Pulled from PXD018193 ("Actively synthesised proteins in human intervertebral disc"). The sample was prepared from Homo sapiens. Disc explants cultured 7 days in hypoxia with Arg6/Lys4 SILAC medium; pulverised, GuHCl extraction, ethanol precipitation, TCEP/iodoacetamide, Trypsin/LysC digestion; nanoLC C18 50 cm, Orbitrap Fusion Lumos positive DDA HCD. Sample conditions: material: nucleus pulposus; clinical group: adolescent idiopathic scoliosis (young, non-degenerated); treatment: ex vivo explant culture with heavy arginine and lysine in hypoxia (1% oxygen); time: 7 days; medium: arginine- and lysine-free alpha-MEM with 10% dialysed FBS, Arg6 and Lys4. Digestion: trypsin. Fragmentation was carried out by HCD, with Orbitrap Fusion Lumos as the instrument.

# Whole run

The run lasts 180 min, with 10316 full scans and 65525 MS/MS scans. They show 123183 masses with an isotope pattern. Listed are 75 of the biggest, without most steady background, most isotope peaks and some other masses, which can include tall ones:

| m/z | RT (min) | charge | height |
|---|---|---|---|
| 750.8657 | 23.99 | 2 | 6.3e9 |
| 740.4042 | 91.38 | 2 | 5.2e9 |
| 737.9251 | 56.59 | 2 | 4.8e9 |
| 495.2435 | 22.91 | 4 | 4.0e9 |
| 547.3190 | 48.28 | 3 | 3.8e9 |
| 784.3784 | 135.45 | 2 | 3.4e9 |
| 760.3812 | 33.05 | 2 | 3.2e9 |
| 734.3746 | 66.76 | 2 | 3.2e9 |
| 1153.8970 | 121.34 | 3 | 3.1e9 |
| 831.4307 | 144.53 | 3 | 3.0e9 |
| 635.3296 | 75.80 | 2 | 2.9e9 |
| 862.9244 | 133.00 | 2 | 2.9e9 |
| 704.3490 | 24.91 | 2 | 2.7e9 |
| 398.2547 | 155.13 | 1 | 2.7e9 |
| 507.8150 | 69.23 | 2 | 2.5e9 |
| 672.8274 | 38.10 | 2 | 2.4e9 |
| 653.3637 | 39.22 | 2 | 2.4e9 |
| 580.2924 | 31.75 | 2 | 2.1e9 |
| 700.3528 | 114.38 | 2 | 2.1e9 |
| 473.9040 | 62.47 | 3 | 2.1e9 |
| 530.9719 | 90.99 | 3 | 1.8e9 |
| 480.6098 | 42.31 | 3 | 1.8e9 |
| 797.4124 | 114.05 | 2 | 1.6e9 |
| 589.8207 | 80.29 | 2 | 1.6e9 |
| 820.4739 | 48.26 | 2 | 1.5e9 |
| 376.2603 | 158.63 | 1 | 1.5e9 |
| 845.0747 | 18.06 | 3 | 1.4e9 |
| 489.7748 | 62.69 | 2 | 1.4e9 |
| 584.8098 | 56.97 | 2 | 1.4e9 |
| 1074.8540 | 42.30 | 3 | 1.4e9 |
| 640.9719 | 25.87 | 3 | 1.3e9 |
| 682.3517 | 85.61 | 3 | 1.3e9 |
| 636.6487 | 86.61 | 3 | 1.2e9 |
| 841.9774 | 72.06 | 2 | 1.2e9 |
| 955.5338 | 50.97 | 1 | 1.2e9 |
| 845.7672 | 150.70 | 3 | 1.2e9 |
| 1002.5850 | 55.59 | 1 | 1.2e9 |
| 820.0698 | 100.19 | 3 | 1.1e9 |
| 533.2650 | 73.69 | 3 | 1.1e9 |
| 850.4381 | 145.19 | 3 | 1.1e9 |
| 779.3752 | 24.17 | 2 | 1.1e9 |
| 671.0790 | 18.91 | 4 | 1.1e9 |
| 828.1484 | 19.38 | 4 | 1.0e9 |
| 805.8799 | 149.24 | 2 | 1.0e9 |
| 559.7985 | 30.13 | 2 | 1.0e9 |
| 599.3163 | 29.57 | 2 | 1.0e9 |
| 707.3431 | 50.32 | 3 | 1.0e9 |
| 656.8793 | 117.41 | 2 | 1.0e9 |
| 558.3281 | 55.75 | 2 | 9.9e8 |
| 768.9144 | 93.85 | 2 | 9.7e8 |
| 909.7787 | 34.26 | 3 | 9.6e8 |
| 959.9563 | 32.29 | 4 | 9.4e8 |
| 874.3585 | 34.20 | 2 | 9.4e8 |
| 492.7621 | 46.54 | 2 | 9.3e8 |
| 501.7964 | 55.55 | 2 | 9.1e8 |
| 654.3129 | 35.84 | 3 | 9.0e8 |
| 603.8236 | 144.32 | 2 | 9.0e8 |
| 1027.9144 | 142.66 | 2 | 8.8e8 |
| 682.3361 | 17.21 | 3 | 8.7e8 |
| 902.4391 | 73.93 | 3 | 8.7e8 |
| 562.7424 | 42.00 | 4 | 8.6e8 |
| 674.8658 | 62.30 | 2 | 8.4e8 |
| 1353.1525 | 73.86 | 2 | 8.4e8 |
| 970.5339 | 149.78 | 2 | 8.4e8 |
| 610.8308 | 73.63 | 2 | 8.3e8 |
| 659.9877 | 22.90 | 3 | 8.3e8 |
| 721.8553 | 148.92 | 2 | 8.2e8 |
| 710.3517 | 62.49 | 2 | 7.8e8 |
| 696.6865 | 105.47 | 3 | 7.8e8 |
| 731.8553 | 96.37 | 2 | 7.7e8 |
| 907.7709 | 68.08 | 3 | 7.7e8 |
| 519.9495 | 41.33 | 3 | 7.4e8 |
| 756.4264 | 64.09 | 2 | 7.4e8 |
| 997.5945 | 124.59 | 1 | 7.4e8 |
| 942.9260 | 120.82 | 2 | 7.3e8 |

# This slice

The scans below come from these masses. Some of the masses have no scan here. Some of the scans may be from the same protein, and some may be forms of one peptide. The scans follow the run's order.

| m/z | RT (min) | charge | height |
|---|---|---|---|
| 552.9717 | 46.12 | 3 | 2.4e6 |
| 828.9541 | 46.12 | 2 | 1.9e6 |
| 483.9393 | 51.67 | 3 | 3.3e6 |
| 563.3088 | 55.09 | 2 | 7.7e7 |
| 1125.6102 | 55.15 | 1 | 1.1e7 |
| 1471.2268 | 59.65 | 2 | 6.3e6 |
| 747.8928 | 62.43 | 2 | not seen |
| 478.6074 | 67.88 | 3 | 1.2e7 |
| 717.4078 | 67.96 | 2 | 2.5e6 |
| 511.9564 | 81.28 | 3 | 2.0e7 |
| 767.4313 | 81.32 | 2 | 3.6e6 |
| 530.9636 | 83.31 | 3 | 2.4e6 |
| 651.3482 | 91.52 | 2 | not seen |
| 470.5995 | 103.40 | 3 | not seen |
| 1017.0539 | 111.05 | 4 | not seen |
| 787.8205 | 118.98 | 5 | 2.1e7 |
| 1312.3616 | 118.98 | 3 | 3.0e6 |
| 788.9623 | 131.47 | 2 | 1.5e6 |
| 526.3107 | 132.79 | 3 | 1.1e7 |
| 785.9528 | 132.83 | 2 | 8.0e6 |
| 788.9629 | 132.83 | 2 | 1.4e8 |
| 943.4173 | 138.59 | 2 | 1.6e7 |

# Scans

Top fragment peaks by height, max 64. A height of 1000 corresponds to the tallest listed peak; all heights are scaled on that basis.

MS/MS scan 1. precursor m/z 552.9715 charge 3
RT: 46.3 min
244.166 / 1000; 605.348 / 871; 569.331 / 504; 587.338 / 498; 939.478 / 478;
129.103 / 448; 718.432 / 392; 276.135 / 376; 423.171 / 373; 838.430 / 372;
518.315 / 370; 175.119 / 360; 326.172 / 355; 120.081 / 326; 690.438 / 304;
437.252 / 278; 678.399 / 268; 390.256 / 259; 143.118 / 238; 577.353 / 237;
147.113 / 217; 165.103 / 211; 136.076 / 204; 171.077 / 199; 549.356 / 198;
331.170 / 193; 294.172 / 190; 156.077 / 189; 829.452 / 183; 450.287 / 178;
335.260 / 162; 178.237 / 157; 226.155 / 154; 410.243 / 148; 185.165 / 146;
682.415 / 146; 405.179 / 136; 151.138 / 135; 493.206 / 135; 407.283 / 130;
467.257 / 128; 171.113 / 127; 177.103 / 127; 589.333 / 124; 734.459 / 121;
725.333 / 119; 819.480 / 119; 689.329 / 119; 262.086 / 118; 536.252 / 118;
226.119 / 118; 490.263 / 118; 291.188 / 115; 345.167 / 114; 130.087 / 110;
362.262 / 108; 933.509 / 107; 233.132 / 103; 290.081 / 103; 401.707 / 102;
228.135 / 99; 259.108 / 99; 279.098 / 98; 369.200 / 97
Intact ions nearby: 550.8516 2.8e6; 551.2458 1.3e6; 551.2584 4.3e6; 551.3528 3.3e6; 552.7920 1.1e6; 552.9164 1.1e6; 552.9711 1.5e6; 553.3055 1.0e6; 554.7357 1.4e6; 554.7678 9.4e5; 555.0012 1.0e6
Call: R[+6.0201]QVQSLTC[+57.0215]EVDALK[+4.0251] (confidence 99%)
From: Vimentin (VIM, P08670)
Peak assignments: 151.138 -> y(1); 291.188 -> b(2); 294.172 -> b(5)-H2O²⁺; 335.260 -> y(3); 362.262 -> a(3); 390.256 -> b(3); 410.243 -> b(7)²⁺; 450.287 -> y(4); 490.263 -> b(8)²⁺; 518.315 -> b(4); 549.356 -> y(5); 577.353 -> a(5); 587.338 -> b(5)-H2O; 605.348 -> b(5); 678.399 -> y(6); 690.438 -> a(6); 718.432 -> b(6); 819.480 -> b(7); 838.430 -> y(7); 939.478 -> y(8)

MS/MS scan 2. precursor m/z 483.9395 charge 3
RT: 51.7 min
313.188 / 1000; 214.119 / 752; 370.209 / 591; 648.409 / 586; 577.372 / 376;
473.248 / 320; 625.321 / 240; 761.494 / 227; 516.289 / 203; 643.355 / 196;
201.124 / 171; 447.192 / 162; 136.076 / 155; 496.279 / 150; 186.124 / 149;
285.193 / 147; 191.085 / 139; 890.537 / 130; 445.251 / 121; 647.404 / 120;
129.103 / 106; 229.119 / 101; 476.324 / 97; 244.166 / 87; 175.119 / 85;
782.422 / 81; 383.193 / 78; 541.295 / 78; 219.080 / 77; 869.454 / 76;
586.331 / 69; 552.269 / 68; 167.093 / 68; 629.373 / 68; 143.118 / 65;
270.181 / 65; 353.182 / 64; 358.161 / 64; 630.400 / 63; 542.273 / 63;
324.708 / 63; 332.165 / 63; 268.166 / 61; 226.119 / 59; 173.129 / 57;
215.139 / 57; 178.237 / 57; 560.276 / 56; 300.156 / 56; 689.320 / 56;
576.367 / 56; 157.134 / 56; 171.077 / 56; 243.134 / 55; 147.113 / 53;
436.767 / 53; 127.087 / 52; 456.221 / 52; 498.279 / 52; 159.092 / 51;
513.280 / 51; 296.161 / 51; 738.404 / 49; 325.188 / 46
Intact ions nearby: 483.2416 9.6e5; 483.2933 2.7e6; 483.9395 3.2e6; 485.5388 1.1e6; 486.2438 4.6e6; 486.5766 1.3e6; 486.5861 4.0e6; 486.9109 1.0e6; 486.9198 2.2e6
Call: M[+15.9949]ALDIEIATYR[+6.0201]K[+4.0251] (confidence 99%)
From: Vimentin (VIM, P08670) (or a close relative)
Peak assignments: 136.076 -> immonium Y; 157.134 -> y(2)²⁺; 191.085 -> a(2); 219.080 -> b(2); 268.166 -> b(3)-CH4SO; 300.156 -> int ALD; 324.708 -> y(5)²⁺; 332.165 -> b(3); 358.161 -> int DIE; 383.193 -> b(4)-CH4SO; 436.767 -> y(7)-H2O²⁺; 447.192 -> b(4); 476.324 -> y(3); 496.279 -> b(5)-CH4SO; 498.279 -> int ATYR[+6.0201]; 560.276 -> b(5); 577.372 -> y(4); 625.321 -> b(6)-CH4SO; 630.400 -> y(5)-H2O; 648.409 -> y(5); 689.320 -> b(6); 738.404 -> b(7)-CH4SO; 761.494 -> y(6); 890.537 -> y(7)

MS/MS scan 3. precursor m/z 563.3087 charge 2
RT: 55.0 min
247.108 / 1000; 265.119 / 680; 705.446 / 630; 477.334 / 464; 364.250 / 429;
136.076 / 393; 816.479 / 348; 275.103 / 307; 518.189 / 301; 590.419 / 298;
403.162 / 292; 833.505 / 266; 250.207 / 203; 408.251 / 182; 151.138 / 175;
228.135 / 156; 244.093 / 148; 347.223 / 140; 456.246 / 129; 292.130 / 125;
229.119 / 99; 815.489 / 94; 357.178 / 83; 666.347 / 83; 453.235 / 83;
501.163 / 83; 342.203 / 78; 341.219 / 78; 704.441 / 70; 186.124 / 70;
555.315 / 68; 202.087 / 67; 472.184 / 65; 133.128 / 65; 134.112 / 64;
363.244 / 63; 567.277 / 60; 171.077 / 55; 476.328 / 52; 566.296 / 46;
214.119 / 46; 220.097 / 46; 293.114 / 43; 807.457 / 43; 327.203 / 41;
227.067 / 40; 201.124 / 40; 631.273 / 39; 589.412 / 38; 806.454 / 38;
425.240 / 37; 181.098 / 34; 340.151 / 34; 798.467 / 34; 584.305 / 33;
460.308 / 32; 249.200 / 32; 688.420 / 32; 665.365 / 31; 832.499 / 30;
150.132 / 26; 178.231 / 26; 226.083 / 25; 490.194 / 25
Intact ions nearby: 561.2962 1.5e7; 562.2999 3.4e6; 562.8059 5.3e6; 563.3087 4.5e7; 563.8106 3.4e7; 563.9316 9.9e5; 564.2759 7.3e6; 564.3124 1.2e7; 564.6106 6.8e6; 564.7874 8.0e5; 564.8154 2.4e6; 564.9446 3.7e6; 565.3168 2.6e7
Call: EYQDLLNVK[+4.0251] (confidence 99%)
From: Vimentin (VIM, P08670) (or a close relative)
Peak assignments: 133.128 -> y(1)-H2O; 134.112 -> y(1)-NH3; 136.076 -> immonium Y; 151.138 -> y(1); 186.124 -> int NV-CO; 201.124 -> int DL-CO; 214.119 -> int NV; 228.135 -> int LN; 229.119 -> int DL; 244.093 -> int QD; 250.207 -> y(2); 265.119 -> a(2); 275.103 -> b(2)-H2O; 292.130 -> int YQ; 293.114 -> b(2); 327.203 -> int LNV; 341.219 -> int LLN; 342.203 -> int DLL; 347.223 -> y(3)-NH3; 357.178 -> int QDL; 364.250 -> y(3); 403.162 -> b(3)-H2O; 408.251 -> y(7)-H2O²⁺; 456.246 -> int DLLN; 460.308 -> y(4)-NH3; 477.334 -> y(4); 518.189 -> b(4)-H2O; 590.419 -> y(5); 631.273 -> b(5)-H2O; 688.420 -> y(6)-NH3; 705.446 -> y(6); 815.489 -> y(7)-H2O; 816.479 -> y(7)-NH3; 833.505 -> y(7)

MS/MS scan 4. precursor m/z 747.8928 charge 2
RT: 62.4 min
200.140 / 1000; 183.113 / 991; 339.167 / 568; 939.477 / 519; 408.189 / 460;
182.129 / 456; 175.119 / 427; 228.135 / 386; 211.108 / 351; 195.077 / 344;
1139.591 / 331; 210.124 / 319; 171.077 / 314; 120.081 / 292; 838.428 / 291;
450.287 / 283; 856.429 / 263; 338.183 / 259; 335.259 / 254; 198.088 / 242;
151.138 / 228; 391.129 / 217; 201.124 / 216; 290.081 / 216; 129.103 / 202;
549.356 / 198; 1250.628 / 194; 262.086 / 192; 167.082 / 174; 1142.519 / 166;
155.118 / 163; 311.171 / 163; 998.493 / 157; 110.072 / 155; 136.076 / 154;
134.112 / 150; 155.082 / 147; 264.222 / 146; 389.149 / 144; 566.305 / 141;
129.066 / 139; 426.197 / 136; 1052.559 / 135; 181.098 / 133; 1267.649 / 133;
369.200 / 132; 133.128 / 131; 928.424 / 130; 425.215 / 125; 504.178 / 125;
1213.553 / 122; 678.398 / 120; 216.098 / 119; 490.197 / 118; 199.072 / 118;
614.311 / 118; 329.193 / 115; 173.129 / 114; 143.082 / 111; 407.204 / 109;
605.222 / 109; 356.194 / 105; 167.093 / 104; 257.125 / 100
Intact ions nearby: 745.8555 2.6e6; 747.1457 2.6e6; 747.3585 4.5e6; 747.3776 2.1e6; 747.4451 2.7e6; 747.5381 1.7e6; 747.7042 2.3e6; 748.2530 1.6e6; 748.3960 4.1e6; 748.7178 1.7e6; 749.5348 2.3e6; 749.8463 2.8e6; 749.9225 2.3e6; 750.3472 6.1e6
Relative to scan 1, the neutral mass is about 162.12 Da lighter. The peaks in common include scan 1's y(1), y(3), y(4), y(5), y(6), y(7) and y(8). Shifted by that mass: that scan's b(3) to 228.135 (b(2) here), b(4) to 356.194 (b(3) here).
Call: QVQSLTC[+57.0215]EVDALK[+4.0251] (confidence 99%)
From: Vimentin (VIM, P08670)
Peak assignments: 133.128 -> y(1)-H2O; 134.112 -> y(1)-NH3; 151.138 -> y(1); 173.129 -> int SL-CO; 183.113 -> int SL-H2O; 198.088 -> int QS-H2O; 200.140 -> a(2); 201.124 -> int SL; 210.124 -> b(2)-H2O; 211.108 -> b(2)-NH3; 216.098 -> int QS; 228.135 -> b(2); 262.086 -> int TC[+57.0215]; 264.222 -> y(2); 290.081 -> int C[+57.0215]E; 335.259 -> y(3); 338.183 -> b(3)-H2O; 339.167 -> b(3)-NH3; 356.194 -> b(3); 389.149 -> int C[+57.0215]EV; 391.129 -> int TC[+57.0215]E; 425.215 -> b(4)-H2O; 426.197 -> b(4)-NH3; 450.287 -> y(4); 490.197 -> int TC[+57.0215]EV; 504.178 -> int C[+57.0215]EVD; 549.356 -> y(5); 678.398 -> y(6); 838.428 -> y(7); 928.424 -> b(8)-H2O; 939.477 -> y(8); 1052.559 -> y(9); 1139.591 -> y(10); 1142.519 -> b(10)-H2O; 1213.553 -> b(11)-H2O; 1250.628 -> y(11)-NH3; 1267.649 -> y(11)

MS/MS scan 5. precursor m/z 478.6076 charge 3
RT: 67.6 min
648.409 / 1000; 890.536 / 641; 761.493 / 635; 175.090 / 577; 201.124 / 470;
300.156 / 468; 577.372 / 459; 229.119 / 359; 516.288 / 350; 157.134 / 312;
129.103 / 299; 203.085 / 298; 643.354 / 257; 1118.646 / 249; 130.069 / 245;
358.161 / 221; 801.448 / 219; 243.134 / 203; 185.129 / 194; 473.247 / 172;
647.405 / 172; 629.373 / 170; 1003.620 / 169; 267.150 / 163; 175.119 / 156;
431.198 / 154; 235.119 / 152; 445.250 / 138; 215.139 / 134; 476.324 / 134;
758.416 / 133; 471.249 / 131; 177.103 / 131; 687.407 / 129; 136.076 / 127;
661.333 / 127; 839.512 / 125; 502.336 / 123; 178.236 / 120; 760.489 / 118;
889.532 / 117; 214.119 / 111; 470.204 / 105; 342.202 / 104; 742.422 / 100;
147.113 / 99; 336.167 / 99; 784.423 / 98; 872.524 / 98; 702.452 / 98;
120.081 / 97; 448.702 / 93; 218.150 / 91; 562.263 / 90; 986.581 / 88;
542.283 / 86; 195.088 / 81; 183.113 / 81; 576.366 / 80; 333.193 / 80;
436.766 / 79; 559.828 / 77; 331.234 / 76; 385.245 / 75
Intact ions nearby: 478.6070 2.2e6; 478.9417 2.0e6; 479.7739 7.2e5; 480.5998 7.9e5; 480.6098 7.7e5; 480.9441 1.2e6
Compared with scan 2, the neutral mass is about 16.00 Da lighter. The peaks in common include scan 2's y(2)²⁺, y(3), y(4), y(5), y(6) and y(7). Moved by the same mass: scan 2's b(2) to 203.085, b(4) to 431.198.
Call: MALDIEIATYR[+6.0201]K[+4.0251] (confidence 99%)
From: Vimentin (VIM, P08670) (or a close relative)
Peak assignments: 136.076 -> immonium Y; 157.134 -> y(2)²⁺; 175.090 -> a(2); 185.129 -> int AL; 201.124 -> int LD-CO; 203.085 -> b(2); 215.139 -> int IE-CO; 229.119 -> int LD; 243.134 -> int IE; 300.156 -> int ALD; 342.202 -> int LDI; 358.161 -> int DIE; 431.198 -> b(4); 436.766 -> y(7)-H2O²⁺; 471.249 -> int LDIE; 476.324 -> y(3); 559.828 -> y(9)²⁺; 577.372 -> y(4); 648.409 -> y(5); 761.493 -> y(6); 872.524 -> y(7)-H2O; 890.536 -> y(7); 1003.620 -> y(8); 1118.646 -> y(9)

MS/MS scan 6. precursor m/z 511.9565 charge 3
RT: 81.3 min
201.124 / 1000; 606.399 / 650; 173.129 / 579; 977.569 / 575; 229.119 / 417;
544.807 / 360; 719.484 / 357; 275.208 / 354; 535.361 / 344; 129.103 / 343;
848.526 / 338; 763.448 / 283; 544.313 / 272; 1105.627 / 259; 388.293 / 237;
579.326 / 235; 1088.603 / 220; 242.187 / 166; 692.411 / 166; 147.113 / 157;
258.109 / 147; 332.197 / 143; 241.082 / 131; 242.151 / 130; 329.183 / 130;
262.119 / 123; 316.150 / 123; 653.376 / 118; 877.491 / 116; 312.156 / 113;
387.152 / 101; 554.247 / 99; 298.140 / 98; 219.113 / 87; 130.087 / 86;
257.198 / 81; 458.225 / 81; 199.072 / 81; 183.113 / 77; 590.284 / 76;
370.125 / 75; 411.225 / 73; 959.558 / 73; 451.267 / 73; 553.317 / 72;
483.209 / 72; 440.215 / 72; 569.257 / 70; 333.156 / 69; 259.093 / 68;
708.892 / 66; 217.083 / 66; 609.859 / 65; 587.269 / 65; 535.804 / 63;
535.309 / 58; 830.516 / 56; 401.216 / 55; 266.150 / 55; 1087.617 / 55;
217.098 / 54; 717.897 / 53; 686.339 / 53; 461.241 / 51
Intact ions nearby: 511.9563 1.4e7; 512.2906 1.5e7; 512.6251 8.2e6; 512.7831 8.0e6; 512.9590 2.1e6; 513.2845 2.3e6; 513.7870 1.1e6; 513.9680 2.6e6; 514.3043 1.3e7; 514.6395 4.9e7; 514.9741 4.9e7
Call: VESLQEEIAFLKK (confidence 99%)
From: Vimentin (VIM, P08670)
Peak assignments: 129.103 -> y(1)-H2O; 130.087 -> y(1)-NH3; 147.113 -> y(1); 199.072 -> int ES-H2O; 201.124 -> a(2); 217.083 -> int ES; 219.113 -> int AF; 229.119 -> b(2); 241.082 -> int EE-H2O; 242.151 -> int LQ; 242.187 -> int LK; 257.198 -> y(2)-H2O; 258.109 -> int QE; 259.093 -> int EE; 275.208 -> y(2); 298.140 -> b(3)-H2O; 316.150 -> b(3); 329.183 -> int SLQ; 332.197 -> int IAF; 387.152 -> int QEE; 388.293 -> y(3); 411.225 -> b(4)-H2O; 458.225 -> int ESLQ; 461.241 -> int EIAF; 535.361 -> y(4); 544.313 -> y(9)-H2O²⁺; 544.807 -> y(9)-NH3²⁺; 553.317 -> y(9)²⁺; 606.399 -> y(5); 609.859 -> y(10)²⁺; 653.376 -> y(11)²⁺; 686.339 -> b(6); 708.892 -> y(12)-H2O²⁺; 717.897 -> y(12)²⁺; 719.484 -> y(6); 830.516 -> y(7)-H2O; 848.526 -> y(7); 959.558 -> y(8)-H2O; 977.569 -> y(8); 1087.617 -> y(9)-H2O; 1088.603 -> y(9)-NH3; 1105.627 -> y(9)

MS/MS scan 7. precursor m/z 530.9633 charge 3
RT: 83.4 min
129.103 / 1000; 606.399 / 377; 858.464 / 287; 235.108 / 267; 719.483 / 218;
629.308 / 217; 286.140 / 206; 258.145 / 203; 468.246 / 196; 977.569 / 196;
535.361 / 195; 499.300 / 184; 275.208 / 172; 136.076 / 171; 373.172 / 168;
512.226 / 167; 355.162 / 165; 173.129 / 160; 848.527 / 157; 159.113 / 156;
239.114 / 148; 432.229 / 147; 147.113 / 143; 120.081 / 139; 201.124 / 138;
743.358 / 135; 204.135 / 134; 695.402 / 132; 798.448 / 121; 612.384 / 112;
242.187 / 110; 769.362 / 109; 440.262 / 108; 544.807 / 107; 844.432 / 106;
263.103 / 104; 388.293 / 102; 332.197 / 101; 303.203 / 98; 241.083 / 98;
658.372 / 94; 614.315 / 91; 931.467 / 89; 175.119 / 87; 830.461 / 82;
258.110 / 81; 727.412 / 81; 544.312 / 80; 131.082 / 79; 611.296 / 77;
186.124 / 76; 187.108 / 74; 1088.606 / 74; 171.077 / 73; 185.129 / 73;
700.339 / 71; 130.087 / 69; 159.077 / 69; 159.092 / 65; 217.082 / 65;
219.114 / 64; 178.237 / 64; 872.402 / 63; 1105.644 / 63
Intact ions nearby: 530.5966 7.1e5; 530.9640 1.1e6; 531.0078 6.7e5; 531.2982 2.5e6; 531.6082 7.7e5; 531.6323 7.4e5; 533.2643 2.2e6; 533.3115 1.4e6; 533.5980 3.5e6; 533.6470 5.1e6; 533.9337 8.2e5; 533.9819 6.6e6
Relative to scan 6, the neutral mass is about 57.02 Da heavier. Recurring here: that scan's y(1), y(2), y(3), y(4), y(5), y(6), y(7) and y(8). Moved by the same mass: scan 6's b(2) to 286.140, b(3) to 373.172, b(6) to 743.358.
Call: [+57.0215]-VESLQEEIAFLKK (confidence 70%)
From: Vimentin (VIM, P08670), if the peptide is right
Peak assignments: 120.081 -> immonium F; 129.103 -> a(1); 130.087 -> y(1)-NH3; 147.113 -> y(1); 173.129 -> int SL-CO; 185.129 -> int IA; 201.124 -> int SL; 217.082 -> int ES; 219.114 -> int AF; 242.187 -> int LK; 258.110 -> int QE; 258.145 -> a(2); 275.208 -> y(2); 286.140 -> b(2); 332.197 -> int IAF; 355.162 -> b(3)-H2O; 373.172 -> b(3); 388.293 -> y(3); 468.246 -> b(4)-H2O; 535.361 -> y(4); 544.312 -> y(9)-H2O²⁺; 544.807 -> y(9)-NH3²⁺; 606.399 -> y(5); 614.315 -> b(5); 719.483 -> y(6); 743.358 -> b(6); 848.527 -> y(7); 872.402 -> b(7); 977.569 -> y(8); 1088.606 -> y(9)-NH3

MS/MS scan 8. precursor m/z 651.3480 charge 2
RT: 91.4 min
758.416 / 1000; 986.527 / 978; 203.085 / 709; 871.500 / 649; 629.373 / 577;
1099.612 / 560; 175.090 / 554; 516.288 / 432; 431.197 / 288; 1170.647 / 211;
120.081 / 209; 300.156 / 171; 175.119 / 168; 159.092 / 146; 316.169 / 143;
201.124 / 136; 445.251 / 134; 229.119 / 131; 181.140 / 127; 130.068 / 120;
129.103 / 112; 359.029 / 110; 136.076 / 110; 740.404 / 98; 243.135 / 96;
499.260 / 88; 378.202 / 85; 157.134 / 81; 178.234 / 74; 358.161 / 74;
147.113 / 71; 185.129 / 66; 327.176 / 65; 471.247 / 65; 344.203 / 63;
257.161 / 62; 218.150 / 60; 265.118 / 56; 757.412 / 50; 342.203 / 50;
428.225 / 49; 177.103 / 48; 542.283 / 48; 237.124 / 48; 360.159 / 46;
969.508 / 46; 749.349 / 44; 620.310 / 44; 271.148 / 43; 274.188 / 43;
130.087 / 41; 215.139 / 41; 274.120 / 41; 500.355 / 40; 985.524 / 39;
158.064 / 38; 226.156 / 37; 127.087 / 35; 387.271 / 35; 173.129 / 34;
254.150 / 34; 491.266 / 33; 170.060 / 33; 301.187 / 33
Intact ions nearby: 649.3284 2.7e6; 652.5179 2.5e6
Compared with scan 5, this peptide measures about 132.12 Da lighter. Shared peaks include that scan's b(2) and b(4). Shifted by that mass: scan 5's y(3) to 344.203 (y(2) here), y(4) to 445.251 (y(3) here), y(5) to 516.288 (y(4) here), y(6) to 629.373 (y(5) here), y(7) to 758.416 (y(6) here).
Call: MALDIEIATYR[+6.0201] (confidence 99%)
From: Vimentin (VIM, P08670) (or a close relative)
Peak assignments: 136.076 -> immonium Y; 157.134 -> int AL-CO; 175.090 -> a(2); 181.140 -> y(1); 185.129 -> int AL; 201.124 -> int LD-CO; 203.085 -> b(2); 215.139 -> int IE-CO; 229.119 -> int LD; 237.124 -> int TY-CO; 243.135 -> int IE; 265.118 -> int TY; 300.156 -> int ALD; 316.169 -> b(3); 327.176 -> y(2)-NH3; 342.203 -> int LDI; 344.203 -> y(2); 358.161 -> int DIE; 428.225 -> y(3)-NH3; 431.197 -> b(4); 445.251 -> y(3); 471.247 -> int LDIE; 499.260 -> y(4)-NH3; 516.288 -> y(4); 629.373 -> y(5); 740.404 -> y(6)-H2O; 758.416 -> y(6); 871.500 -> y(7); 969.508 -> y(8)-NH3; 986.527 -> y(8); 1099.612 -> y(9); 1170.647 -> y(10)

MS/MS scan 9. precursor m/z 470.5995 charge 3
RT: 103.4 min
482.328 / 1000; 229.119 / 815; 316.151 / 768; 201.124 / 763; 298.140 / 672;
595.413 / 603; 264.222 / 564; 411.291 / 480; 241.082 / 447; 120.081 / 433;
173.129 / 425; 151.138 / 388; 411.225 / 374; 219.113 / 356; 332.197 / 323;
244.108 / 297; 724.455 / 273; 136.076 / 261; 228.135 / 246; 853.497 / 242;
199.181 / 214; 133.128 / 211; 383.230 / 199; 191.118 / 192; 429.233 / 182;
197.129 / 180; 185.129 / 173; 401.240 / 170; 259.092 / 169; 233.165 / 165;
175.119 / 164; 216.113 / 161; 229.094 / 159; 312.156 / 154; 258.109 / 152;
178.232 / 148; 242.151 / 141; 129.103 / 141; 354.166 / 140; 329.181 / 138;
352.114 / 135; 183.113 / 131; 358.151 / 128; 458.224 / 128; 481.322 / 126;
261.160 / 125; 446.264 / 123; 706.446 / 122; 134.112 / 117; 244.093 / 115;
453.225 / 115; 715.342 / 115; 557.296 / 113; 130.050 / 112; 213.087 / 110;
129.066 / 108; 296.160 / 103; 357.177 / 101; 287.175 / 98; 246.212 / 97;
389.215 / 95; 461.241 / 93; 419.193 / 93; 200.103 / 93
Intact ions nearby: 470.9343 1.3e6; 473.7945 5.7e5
Against scan 6, the neutral mass is about 124.07 Da lighter. Recurring here: that scan's b(2) and b(3). Moved by the same mass: scan 6's y(2) to 151.138 (y(1) here), y(3) to 264.222 (y(2) here), y(4) to 411.291 (y(3) here), y(5) to 482.328 (y(4) here), y(6) to 595.413 (y(5) here).
Call: VESLQEEIAFLK[+4.0251] (confidence 99%)
From: Vimentin (VIM, P08670)
Peak assignments: 120.081 -> immonium F; 133.128 -> y(1)-H2O; 134.112 -> y(1)-NH3; 151.138 -> y(1); 185.129 -> int IA; 191.118 -> int AF-CO; 201.124 -> a(2); 219.113 -> int AF; 229.119 -> b(2); 233.165 -> int FL-CO; 241.082 -> int EE-H2O; 242.151 -> int LQ; 246.212 -> y(2)-H2O; 258.109 -> int QE; 259.092 -> int EE; 261.160 -> int FL; 264.222 -> y(2); 298.140 -> b(3)-H2O; 316.151 -> b(3); 329.181 -> int SLQ; 332.197 -> int IAF; 401.240 -> a(4); 411.225 -> b(4)-H2O; 411.291 -> y(3); 429.233 -> b(4); 458.224 -> int ESLQ; 461.241 -> int EIAF; 482.328 -> y(4); 557.296 -> b(5); 595.413 -> y(5); 706.446 -> y(6)-H2O; 724.455 -> y(6); 853.497 -> y(7)

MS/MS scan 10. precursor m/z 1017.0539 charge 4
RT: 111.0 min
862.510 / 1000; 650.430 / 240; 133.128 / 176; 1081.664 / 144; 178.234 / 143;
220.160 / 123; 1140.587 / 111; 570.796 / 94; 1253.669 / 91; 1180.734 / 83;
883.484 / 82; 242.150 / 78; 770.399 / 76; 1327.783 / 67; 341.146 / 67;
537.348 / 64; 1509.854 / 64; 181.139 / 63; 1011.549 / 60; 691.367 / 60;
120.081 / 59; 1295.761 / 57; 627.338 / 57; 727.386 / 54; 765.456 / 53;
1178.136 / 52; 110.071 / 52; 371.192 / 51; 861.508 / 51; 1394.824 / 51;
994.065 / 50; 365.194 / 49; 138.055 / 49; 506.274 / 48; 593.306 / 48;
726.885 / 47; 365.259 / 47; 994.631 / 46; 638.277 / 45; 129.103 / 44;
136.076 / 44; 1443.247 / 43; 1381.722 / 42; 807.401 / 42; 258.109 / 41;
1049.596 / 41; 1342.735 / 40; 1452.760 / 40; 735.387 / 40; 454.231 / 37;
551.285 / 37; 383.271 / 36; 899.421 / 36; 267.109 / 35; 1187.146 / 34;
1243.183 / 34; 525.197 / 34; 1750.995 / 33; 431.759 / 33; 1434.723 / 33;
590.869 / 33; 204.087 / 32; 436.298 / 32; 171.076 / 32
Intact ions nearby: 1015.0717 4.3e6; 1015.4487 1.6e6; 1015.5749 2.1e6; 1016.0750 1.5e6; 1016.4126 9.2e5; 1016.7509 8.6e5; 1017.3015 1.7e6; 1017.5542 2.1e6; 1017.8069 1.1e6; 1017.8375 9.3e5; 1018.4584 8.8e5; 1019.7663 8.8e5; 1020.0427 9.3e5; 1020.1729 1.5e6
Call: K[+4.0251]LHEEEIQELQAQIQEQHVQIDVDVSK[+4.0251]PDLTAALR[+6.0201] (confidence 99%)
From: Vimentin (VIM, P08670)
Peak assignments: 110.071 -> immonium H; 181.139 -> y(1); 220.160 -> int SK[+4.0251]; 242.150 -> int IQ; 258.109 -> int QE; 267.109 -> int HE; 365.194 -> int QHV; 365.259 -> y(3); 371.192 -> int EIQ; 383.271 -> b(3); 431.759 -> y(8)²⁺; 436.298 -> y(4); 506.274 -> b(8)²⁺; 525.197 -> int HEEE; 537.348 -> y(5); 570.796 -> b(9)²⁺; 590.869 -> y(11)²⁺; 627.338 -> b(10)²⁺; 650.430 -> y(6); 691.367 -> b(11)²⁺; 726.885 -> b(12)²⁺; 727.386 -> b(12)²⁺ isotope; 765.456 -> y(7); 770.399 -> b(6); 862.510 -> y(8); 883.484 -> b(7); 994.065 -> y(18)²⁺; 994.631 -> y(9); 1011.549 -> b(8); 1081.664 -> y(10); 1140.587 -> b(9); 1178.136 -> y(21)-NH3²⁺; 1180.734 -> y(11); 1243.183 -> y(22)²⁺; 1253.669 -> b(10); 1295.761 -> y(12); 1342.735 -> y(24)²⁺; 1381.722 -> b(11); 1394.824 -> y(13); 1434.723 -> b(24)-NH3²⁺; 1443.247 -> b(24)²⁺; 1452.760 -> b(12); 1509.854 -> y(14); 1750.995 -> y(16)

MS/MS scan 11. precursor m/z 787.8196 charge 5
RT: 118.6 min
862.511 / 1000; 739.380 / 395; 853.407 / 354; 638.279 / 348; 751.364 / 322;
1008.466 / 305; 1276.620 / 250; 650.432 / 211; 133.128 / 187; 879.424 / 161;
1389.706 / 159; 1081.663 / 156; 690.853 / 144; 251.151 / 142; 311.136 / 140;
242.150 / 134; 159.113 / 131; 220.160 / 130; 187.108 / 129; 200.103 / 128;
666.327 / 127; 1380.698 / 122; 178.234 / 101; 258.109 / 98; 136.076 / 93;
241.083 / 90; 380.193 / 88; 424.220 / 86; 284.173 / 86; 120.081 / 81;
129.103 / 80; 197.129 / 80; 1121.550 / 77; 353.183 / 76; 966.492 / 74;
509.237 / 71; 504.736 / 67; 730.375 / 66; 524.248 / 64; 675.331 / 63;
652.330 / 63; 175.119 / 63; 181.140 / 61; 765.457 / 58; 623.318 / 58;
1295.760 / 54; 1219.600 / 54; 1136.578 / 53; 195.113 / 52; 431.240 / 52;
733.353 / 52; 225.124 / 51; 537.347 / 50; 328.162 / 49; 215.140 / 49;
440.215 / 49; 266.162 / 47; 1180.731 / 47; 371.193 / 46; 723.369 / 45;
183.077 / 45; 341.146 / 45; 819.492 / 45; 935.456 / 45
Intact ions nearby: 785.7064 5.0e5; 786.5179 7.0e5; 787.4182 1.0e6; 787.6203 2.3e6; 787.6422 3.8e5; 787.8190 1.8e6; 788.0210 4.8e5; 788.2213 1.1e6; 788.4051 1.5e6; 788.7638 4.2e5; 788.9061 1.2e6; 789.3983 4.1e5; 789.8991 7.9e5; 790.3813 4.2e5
Relative to scan 10, the neutral mass is about 130.12 Da lighter. The peaks in common include that scan's y(1), y(5), y(6), y(7) and y(8).
Call: LHEEEIQELQAQIQEQHVQIDVDVSK[+6.0201]PDLTAALR[+6.0201] (confidence 90%)
From: Vimentin (VIM, P08670)
Peak assignments: 181.140 -> y(1); 251.151 -> b(2); 328.162 -> int QAQ; 353.183 -> int EIQ-H2O; 371.193 -> int EIQ; 380.193 -> b(3); 440.215 -> b(7)²⁺; 504.736 -> b(8)²⁺; 509.237 -> b(4); 537.347 -> y(5); 638.279 -> b(5); 650.432 -> y(6); 723.369 -> a(6); 733.353 -> b(6)-H2O; 751.364 -> b(6); 765.457 -> y(7); 862.511 -> y(8); 879.424 -> b(7); 1008.466 -> b(8); 1121.550 -> b(9)

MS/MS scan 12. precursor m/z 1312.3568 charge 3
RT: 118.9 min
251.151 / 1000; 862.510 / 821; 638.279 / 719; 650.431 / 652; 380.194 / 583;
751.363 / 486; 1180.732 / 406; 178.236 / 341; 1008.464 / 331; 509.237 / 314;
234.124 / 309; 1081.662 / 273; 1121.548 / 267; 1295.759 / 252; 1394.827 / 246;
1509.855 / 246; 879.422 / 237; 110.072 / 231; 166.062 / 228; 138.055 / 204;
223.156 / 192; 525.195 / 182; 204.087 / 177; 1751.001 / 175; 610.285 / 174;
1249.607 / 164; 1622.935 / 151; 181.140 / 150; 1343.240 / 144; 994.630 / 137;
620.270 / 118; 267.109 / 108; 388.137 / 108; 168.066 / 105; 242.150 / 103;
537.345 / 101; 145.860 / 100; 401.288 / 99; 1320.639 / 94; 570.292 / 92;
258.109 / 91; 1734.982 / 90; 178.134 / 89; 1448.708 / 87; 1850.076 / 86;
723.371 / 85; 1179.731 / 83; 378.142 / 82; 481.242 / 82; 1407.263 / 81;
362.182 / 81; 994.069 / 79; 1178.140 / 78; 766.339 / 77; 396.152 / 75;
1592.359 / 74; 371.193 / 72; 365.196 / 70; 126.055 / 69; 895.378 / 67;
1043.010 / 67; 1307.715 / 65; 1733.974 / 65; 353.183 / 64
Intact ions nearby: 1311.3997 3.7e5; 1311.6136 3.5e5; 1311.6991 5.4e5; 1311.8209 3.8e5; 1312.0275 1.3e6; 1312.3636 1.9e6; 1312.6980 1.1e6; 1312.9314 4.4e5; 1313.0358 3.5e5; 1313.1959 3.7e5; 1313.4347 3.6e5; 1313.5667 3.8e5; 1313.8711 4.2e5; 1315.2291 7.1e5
Same neutral mass as scan 11, in a different charge state and at about the same time. Recurring here: that scan's b(6), b(7), b(8), b(9), y(1), y(5), y(6) and y(8).
Call: LHEEEIQELQAQIQEQHVQIDVDVSK[+6.0201]PDLTAALR[+6.0201] (confidence 90%)
From: Vimentin (VIM, P08670)
Peak assignments: 110.072 -> immonium H; 181.140 -> y(1); 223.156 -> a(2); 242.150 -> int IQ; 251.151 -> b(2); 258.109 -> int QE; 267.109 -> int HE; 353.183 -> int EIQ-H2O; 362.182 -> b(3)-H2O; 365.196 -> int QHV; 371.193 -> int EIQ; 378.142 -> int HEE-H2O; 380.194 -> b(3); 388.137 -> int EEE; 396.152 -> int HEE; 481.242 -> a(4); 509.237 -> b(4); 525.195 -> int HEEE; 537.345 -> y(5); 610.285 -> a(5); 620.270 -> b(5)-H2O; 638.279 -> b(5); 650.431 -> y(6); 723.371 -> a(6); 751.363 -> b(6); 862.510 -> y(8); 879.422 -> b(7); 1008.464 -> b(8); 1121.548 -> b(9); 1249.607 -> b(10); 1320.639 -> b(11); 1448.708 -> b(12); 1734.982 -> y(16)-H2O

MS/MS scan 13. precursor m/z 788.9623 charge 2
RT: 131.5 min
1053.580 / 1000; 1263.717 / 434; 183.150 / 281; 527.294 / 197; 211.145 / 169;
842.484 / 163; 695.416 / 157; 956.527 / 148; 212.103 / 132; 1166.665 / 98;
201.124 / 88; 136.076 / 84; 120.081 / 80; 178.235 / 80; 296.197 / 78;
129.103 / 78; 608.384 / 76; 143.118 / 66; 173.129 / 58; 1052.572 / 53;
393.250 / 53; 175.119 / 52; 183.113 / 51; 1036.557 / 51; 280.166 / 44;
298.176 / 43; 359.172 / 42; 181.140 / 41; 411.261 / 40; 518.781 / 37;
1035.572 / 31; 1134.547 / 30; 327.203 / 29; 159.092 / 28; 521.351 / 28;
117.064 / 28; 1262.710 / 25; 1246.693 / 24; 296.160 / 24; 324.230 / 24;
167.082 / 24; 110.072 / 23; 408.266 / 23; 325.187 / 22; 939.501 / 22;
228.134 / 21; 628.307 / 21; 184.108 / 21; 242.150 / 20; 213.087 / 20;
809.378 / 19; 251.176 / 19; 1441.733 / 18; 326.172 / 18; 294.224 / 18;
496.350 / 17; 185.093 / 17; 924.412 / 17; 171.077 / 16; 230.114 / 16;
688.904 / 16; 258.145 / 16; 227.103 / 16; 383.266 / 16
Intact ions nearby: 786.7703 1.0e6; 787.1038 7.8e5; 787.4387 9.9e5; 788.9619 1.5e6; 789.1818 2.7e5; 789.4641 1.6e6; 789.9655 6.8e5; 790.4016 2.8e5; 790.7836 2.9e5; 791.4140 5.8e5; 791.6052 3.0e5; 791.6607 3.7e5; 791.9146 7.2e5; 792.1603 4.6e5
Call: ISLPLPNFSSLNLR[+6.0201] (confidence 99%)
From: Vimentin (VIM, P08670)
Peak assignments: 120.081 -> immonium F; 173.129 -> a(2); 181.140 -> y(1); 183.113 -> b(2)-H2O; 183.150 -> int LP-CO; 184.108 -> int PN-CO; 201.124 -> b(2); 211.145 -> int LP; 212.103 -> int PN; 228.134 -> int LN; 280.166 -> int SLP-H2O; 294.224 -> y(2); 296.197 -> b(3)-H2O; 298.176 -> int SLP; 324.230 -> int LPL; 325.187 -> int LPN; 359.172 -> int PNF; 383.266 -> a(4); 393.250 -> b(4)-H2O; 408.266 -> y(3); 411.261 -> b(4); 518.781 -> y(9)-NH3²⁺; 521.351 -> y(4); 527.294 -> y(9)²⁺; 608.384 -> y(5); 688.904 -> y(12)²⁺; 695.416 -> y(6); 842.484 -> y(7); 939.501 -> y(8)-NH3; 956.527 -> y(8); 1035.572 -> y(9)-H2O; 1036.557 -> y(9)-NH3; 1053.580 -> y(9); 1166.665 -> y(10); 1246.693 -> y(11)-NH3; 1263.717 -> y(11)

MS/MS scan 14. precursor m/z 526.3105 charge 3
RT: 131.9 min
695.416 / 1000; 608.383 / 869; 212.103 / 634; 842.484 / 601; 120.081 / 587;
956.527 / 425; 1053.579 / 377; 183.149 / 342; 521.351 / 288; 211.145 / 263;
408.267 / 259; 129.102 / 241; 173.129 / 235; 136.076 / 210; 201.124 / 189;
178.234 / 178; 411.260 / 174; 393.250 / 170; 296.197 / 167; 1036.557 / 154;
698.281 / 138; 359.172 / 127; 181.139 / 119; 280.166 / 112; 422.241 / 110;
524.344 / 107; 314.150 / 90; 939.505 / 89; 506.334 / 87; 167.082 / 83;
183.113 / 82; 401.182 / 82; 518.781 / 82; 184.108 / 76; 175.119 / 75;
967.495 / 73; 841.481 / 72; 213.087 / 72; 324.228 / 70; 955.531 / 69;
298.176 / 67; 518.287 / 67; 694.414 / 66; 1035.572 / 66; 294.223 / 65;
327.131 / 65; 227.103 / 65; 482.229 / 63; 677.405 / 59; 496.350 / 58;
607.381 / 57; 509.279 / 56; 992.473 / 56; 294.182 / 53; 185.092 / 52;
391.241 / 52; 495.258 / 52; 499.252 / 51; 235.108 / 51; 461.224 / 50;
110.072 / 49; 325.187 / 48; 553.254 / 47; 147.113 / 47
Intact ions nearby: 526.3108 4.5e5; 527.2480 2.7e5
The same neutral mass as scan 13, at another charge and at about the same time. Recurring here: scan 13's y(2), y(3), y(4), y(5), y(6), y(7), y(8) and y(9).
Call: ISLPLPNFSSLNLR[+6.0201] (confidence 98%)
From: Vimentin (VIM, P08670)
Peak assignments: 120.081 -> immonium F; 173.129 -> a(2); 181.139 -> y(1); 183.113 -> b(2)-H2O; 183.149 -> int LP-CO; 184.108 -> int PN-CO; 201.124 -> b(2); 211.145 -> int LP; 212.103 -> int PN; 235.108 -> int FS; 280.166 -> int SLP-H2O; 294.223 -> y(2); 296.197 -> b(3)-H2O; 298.176 -> int SLP; 324.228 -> int LPL; 325.187 -> int LPN; 359.172 -> int PNF; 391.241 -> y(3)-NH3; 393.250 -> b(4)-H2O; 408.267 -> y(3); 411.260 -> b(4); 422.241 -> int PLPN; 496.350 -> a(5); 506.334 -> b(5)-H2O; 518.287 -> y(9)-H2O²⁺; 518.781 -> y(9)-NH3²⁺; 521.351 -> y(4); 524.344 -> b(5); 608.383 -> y(5); 677.405 -> y(6)-H2O; 695.416 -> y(6); 842.484 -> y(7); 939.505 -> y(8)-NH3; 956.527 -> y(8); 1035.572 -> y(9)-H2O; 1036.557 -> y(9)-NH3; 1053.579 -> y(9)

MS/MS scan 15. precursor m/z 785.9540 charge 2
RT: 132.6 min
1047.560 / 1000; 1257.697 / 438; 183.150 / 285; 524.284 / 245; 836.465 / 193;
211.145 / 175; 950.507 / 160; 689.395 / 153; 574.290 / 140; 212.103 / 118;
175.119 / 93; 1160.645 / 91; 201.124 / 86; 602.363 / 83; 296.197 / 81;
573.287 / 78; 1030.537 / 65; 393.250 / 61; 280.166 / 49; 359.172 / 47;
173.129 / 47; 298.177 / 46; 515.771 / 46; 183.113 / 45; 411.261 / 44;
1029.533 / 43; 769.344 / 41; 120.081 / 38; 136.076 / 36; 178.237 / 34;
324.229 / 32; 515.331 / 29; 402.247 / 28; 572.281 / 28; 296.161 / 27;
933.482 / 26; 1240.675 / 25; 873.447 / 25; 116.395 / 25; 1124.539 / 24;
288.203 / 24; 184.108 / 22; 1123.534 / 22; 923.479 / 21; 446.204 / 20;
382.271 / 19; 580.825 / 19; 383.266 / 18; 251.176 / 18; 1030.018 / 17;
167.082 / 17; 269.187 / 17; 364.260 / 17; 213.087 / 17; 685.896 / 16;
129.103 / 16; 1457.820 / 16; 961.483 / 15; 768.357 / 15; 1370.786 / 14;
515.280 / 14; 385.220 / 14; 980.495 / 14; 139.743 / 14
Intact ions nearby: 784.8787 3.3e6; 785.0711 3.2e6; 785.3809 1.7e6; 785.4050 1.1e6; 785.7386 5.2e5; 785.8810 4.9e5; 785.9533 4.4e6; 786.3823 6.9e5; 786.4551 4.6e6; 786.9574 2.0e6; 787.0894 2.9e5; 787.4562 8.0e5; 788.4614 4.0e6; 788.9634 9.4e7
Relative to scan 14, the neutral mass is about 6.02 Da lighter. The peaks in common include scan 14's b(2) and b(4). Moved by the same mass: that scan's y(1) to 175.119, y(2) to 288.203, y(3) to 402.247, y(4) to 515.331, y(5) to 602.363.
Call: ISLPLPNFSSLNLR (confidence 99%)
From: Vimentin (VIM, P08670)
Peak assignments: 120.081 -> immonium F; 173.129 -> a(2); 175.119 -> y(1); 183.113 -> b(2)-H2O; 183.150 -> int LP-CO; 184.108 -> int PN-CO; 201.124 -> b(2); 211.145 -> int LP; 212.103 -> int PN; 280.166 -> int SLP-H2O; 288.203 -> y(2); 296.197 -> b(3)-H2O; 298.177 -> int SLP; 324.229 -> int LPL; 359.172 -> int PNF; 383.266 -> a(4); 385.220 -> y(3)-NH3; 393.250 -> b(4)-H2O; 402.247 -> y(3); 411.261 -> b(4); 446.204 -> int PNFS; 515.280 -> y(9)-H2O²⁺; 515.331 -> y(4); 515.771 -> y(9)-NH3²⁺; 524.284 -> y(9)²⁺; 580.825 -> y(10)²⁺; 602.363 -> y(5); 685.896 -> y(12)²⁺; 689.395 -> y(6); 836.465 -> y(7); 933.482 -> y(8)-NH3; 950.507 -> y(8); 1030.537 -> y(9)-NH3; 1047.560 -> y(9); 1160.645 -> y(10); 1240.675 -> y(11)-NH3; 1257.697 -> y(11); 1370.786 -> y(12); 1457.820 -> y(13)

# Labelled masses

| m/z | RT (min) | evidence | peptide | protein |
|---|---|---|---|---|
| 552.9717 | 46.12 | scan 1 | R[+6.0201]QVQSLTC[+57.0215]EVDALK[+4.0251] | VIM |
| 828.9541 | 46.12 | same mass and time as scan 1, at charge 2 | R[+6.0201]QVQSLTC[+57.0215]EVDALK[+4.0251] | VIM |
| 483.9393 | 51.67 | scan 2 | M[+15.9949]ALDIEIATYR[+6.0201]K[+4.0251] | VIM (or a close relative) |
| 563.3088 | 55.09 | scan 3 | EYQDLLNVK[+4.0251] | VIM (or a close relative) |
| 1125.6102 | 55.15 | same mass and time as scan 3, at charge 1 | EYQDLLNVK[+4.0251] | VIM (or a close relative) |
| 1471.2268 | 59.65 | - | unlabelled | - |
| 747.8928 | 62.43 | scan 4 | QVQSLTC[+57.0215]EVDALK[+4.0251] | VIM |
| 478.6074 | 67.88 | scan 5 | MALDIEIATYR[+6.0201]K[+4.0251] | VIM (or a close relative) |
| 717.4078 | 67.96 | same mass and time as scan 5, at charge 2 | MALDIEIATYR[+6.0201]K[+4.0251] | VIM (or a close relative) |
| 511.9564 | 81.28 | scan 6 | VESLQEEIAFLKK | VIM |
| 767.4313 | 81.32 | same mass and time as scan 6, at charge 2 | VESLQEEIAFLKK | VIM |
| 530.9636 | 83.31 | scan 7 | [+57.0215]-VESLQEEIAFLKK (uncertain) | VIM, if the peptide is right |
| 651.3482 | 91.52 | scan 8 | MALDIEIATYR[+6.0201] | VIM (or a close relative) |
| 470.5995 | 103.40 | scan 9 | VESLQEEIAFLK[+4.0251] | VIM |
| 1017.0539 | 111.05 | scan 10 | K[+4.0251]LHEEEIQELQAQIQEQHVQIDVDVSK[+4.0251]PDLTAALR[+6.0201] | VIM |
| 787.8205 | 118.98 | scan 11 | LHEEEIQELQAQIQEQHVQIDVDVSK[+6.0201]PDLTAALR[+6.0201] | VIM |
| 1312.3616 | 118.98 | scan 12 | LHEEEIQELQAQIQEQHVQIDVDVSK[+6.0201]PDLTAALR[+6.0201] | VIM |
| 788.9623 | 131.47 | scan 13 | ISLPLPNFSSLNLR[+6.0201] | VIM |
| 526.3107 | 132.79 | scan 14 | ISLPLPNFSSLNLR[+6.0201] | VIM |
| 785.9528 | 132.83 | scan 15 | ISLPLPNFSSLNLR | VIM |
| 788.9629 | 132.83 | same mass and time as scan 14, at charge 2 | ISLPLPNFSSLNLR[+6.0201] | VIM |
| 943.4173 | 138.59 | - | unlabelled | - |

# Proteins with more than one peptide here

- Scans 1, 2, 3, 4, 5, 6, 8, 9, 10, 11, 12, 13, 14 and 15: 10 peptides of Vimentin (VIM, P08670). These scans cover residues 224-270, 321-334, 382-402 and 411-424 of its 466 residues. 3 of the peptides could also come from a close relative. Scan 7 may belong here too.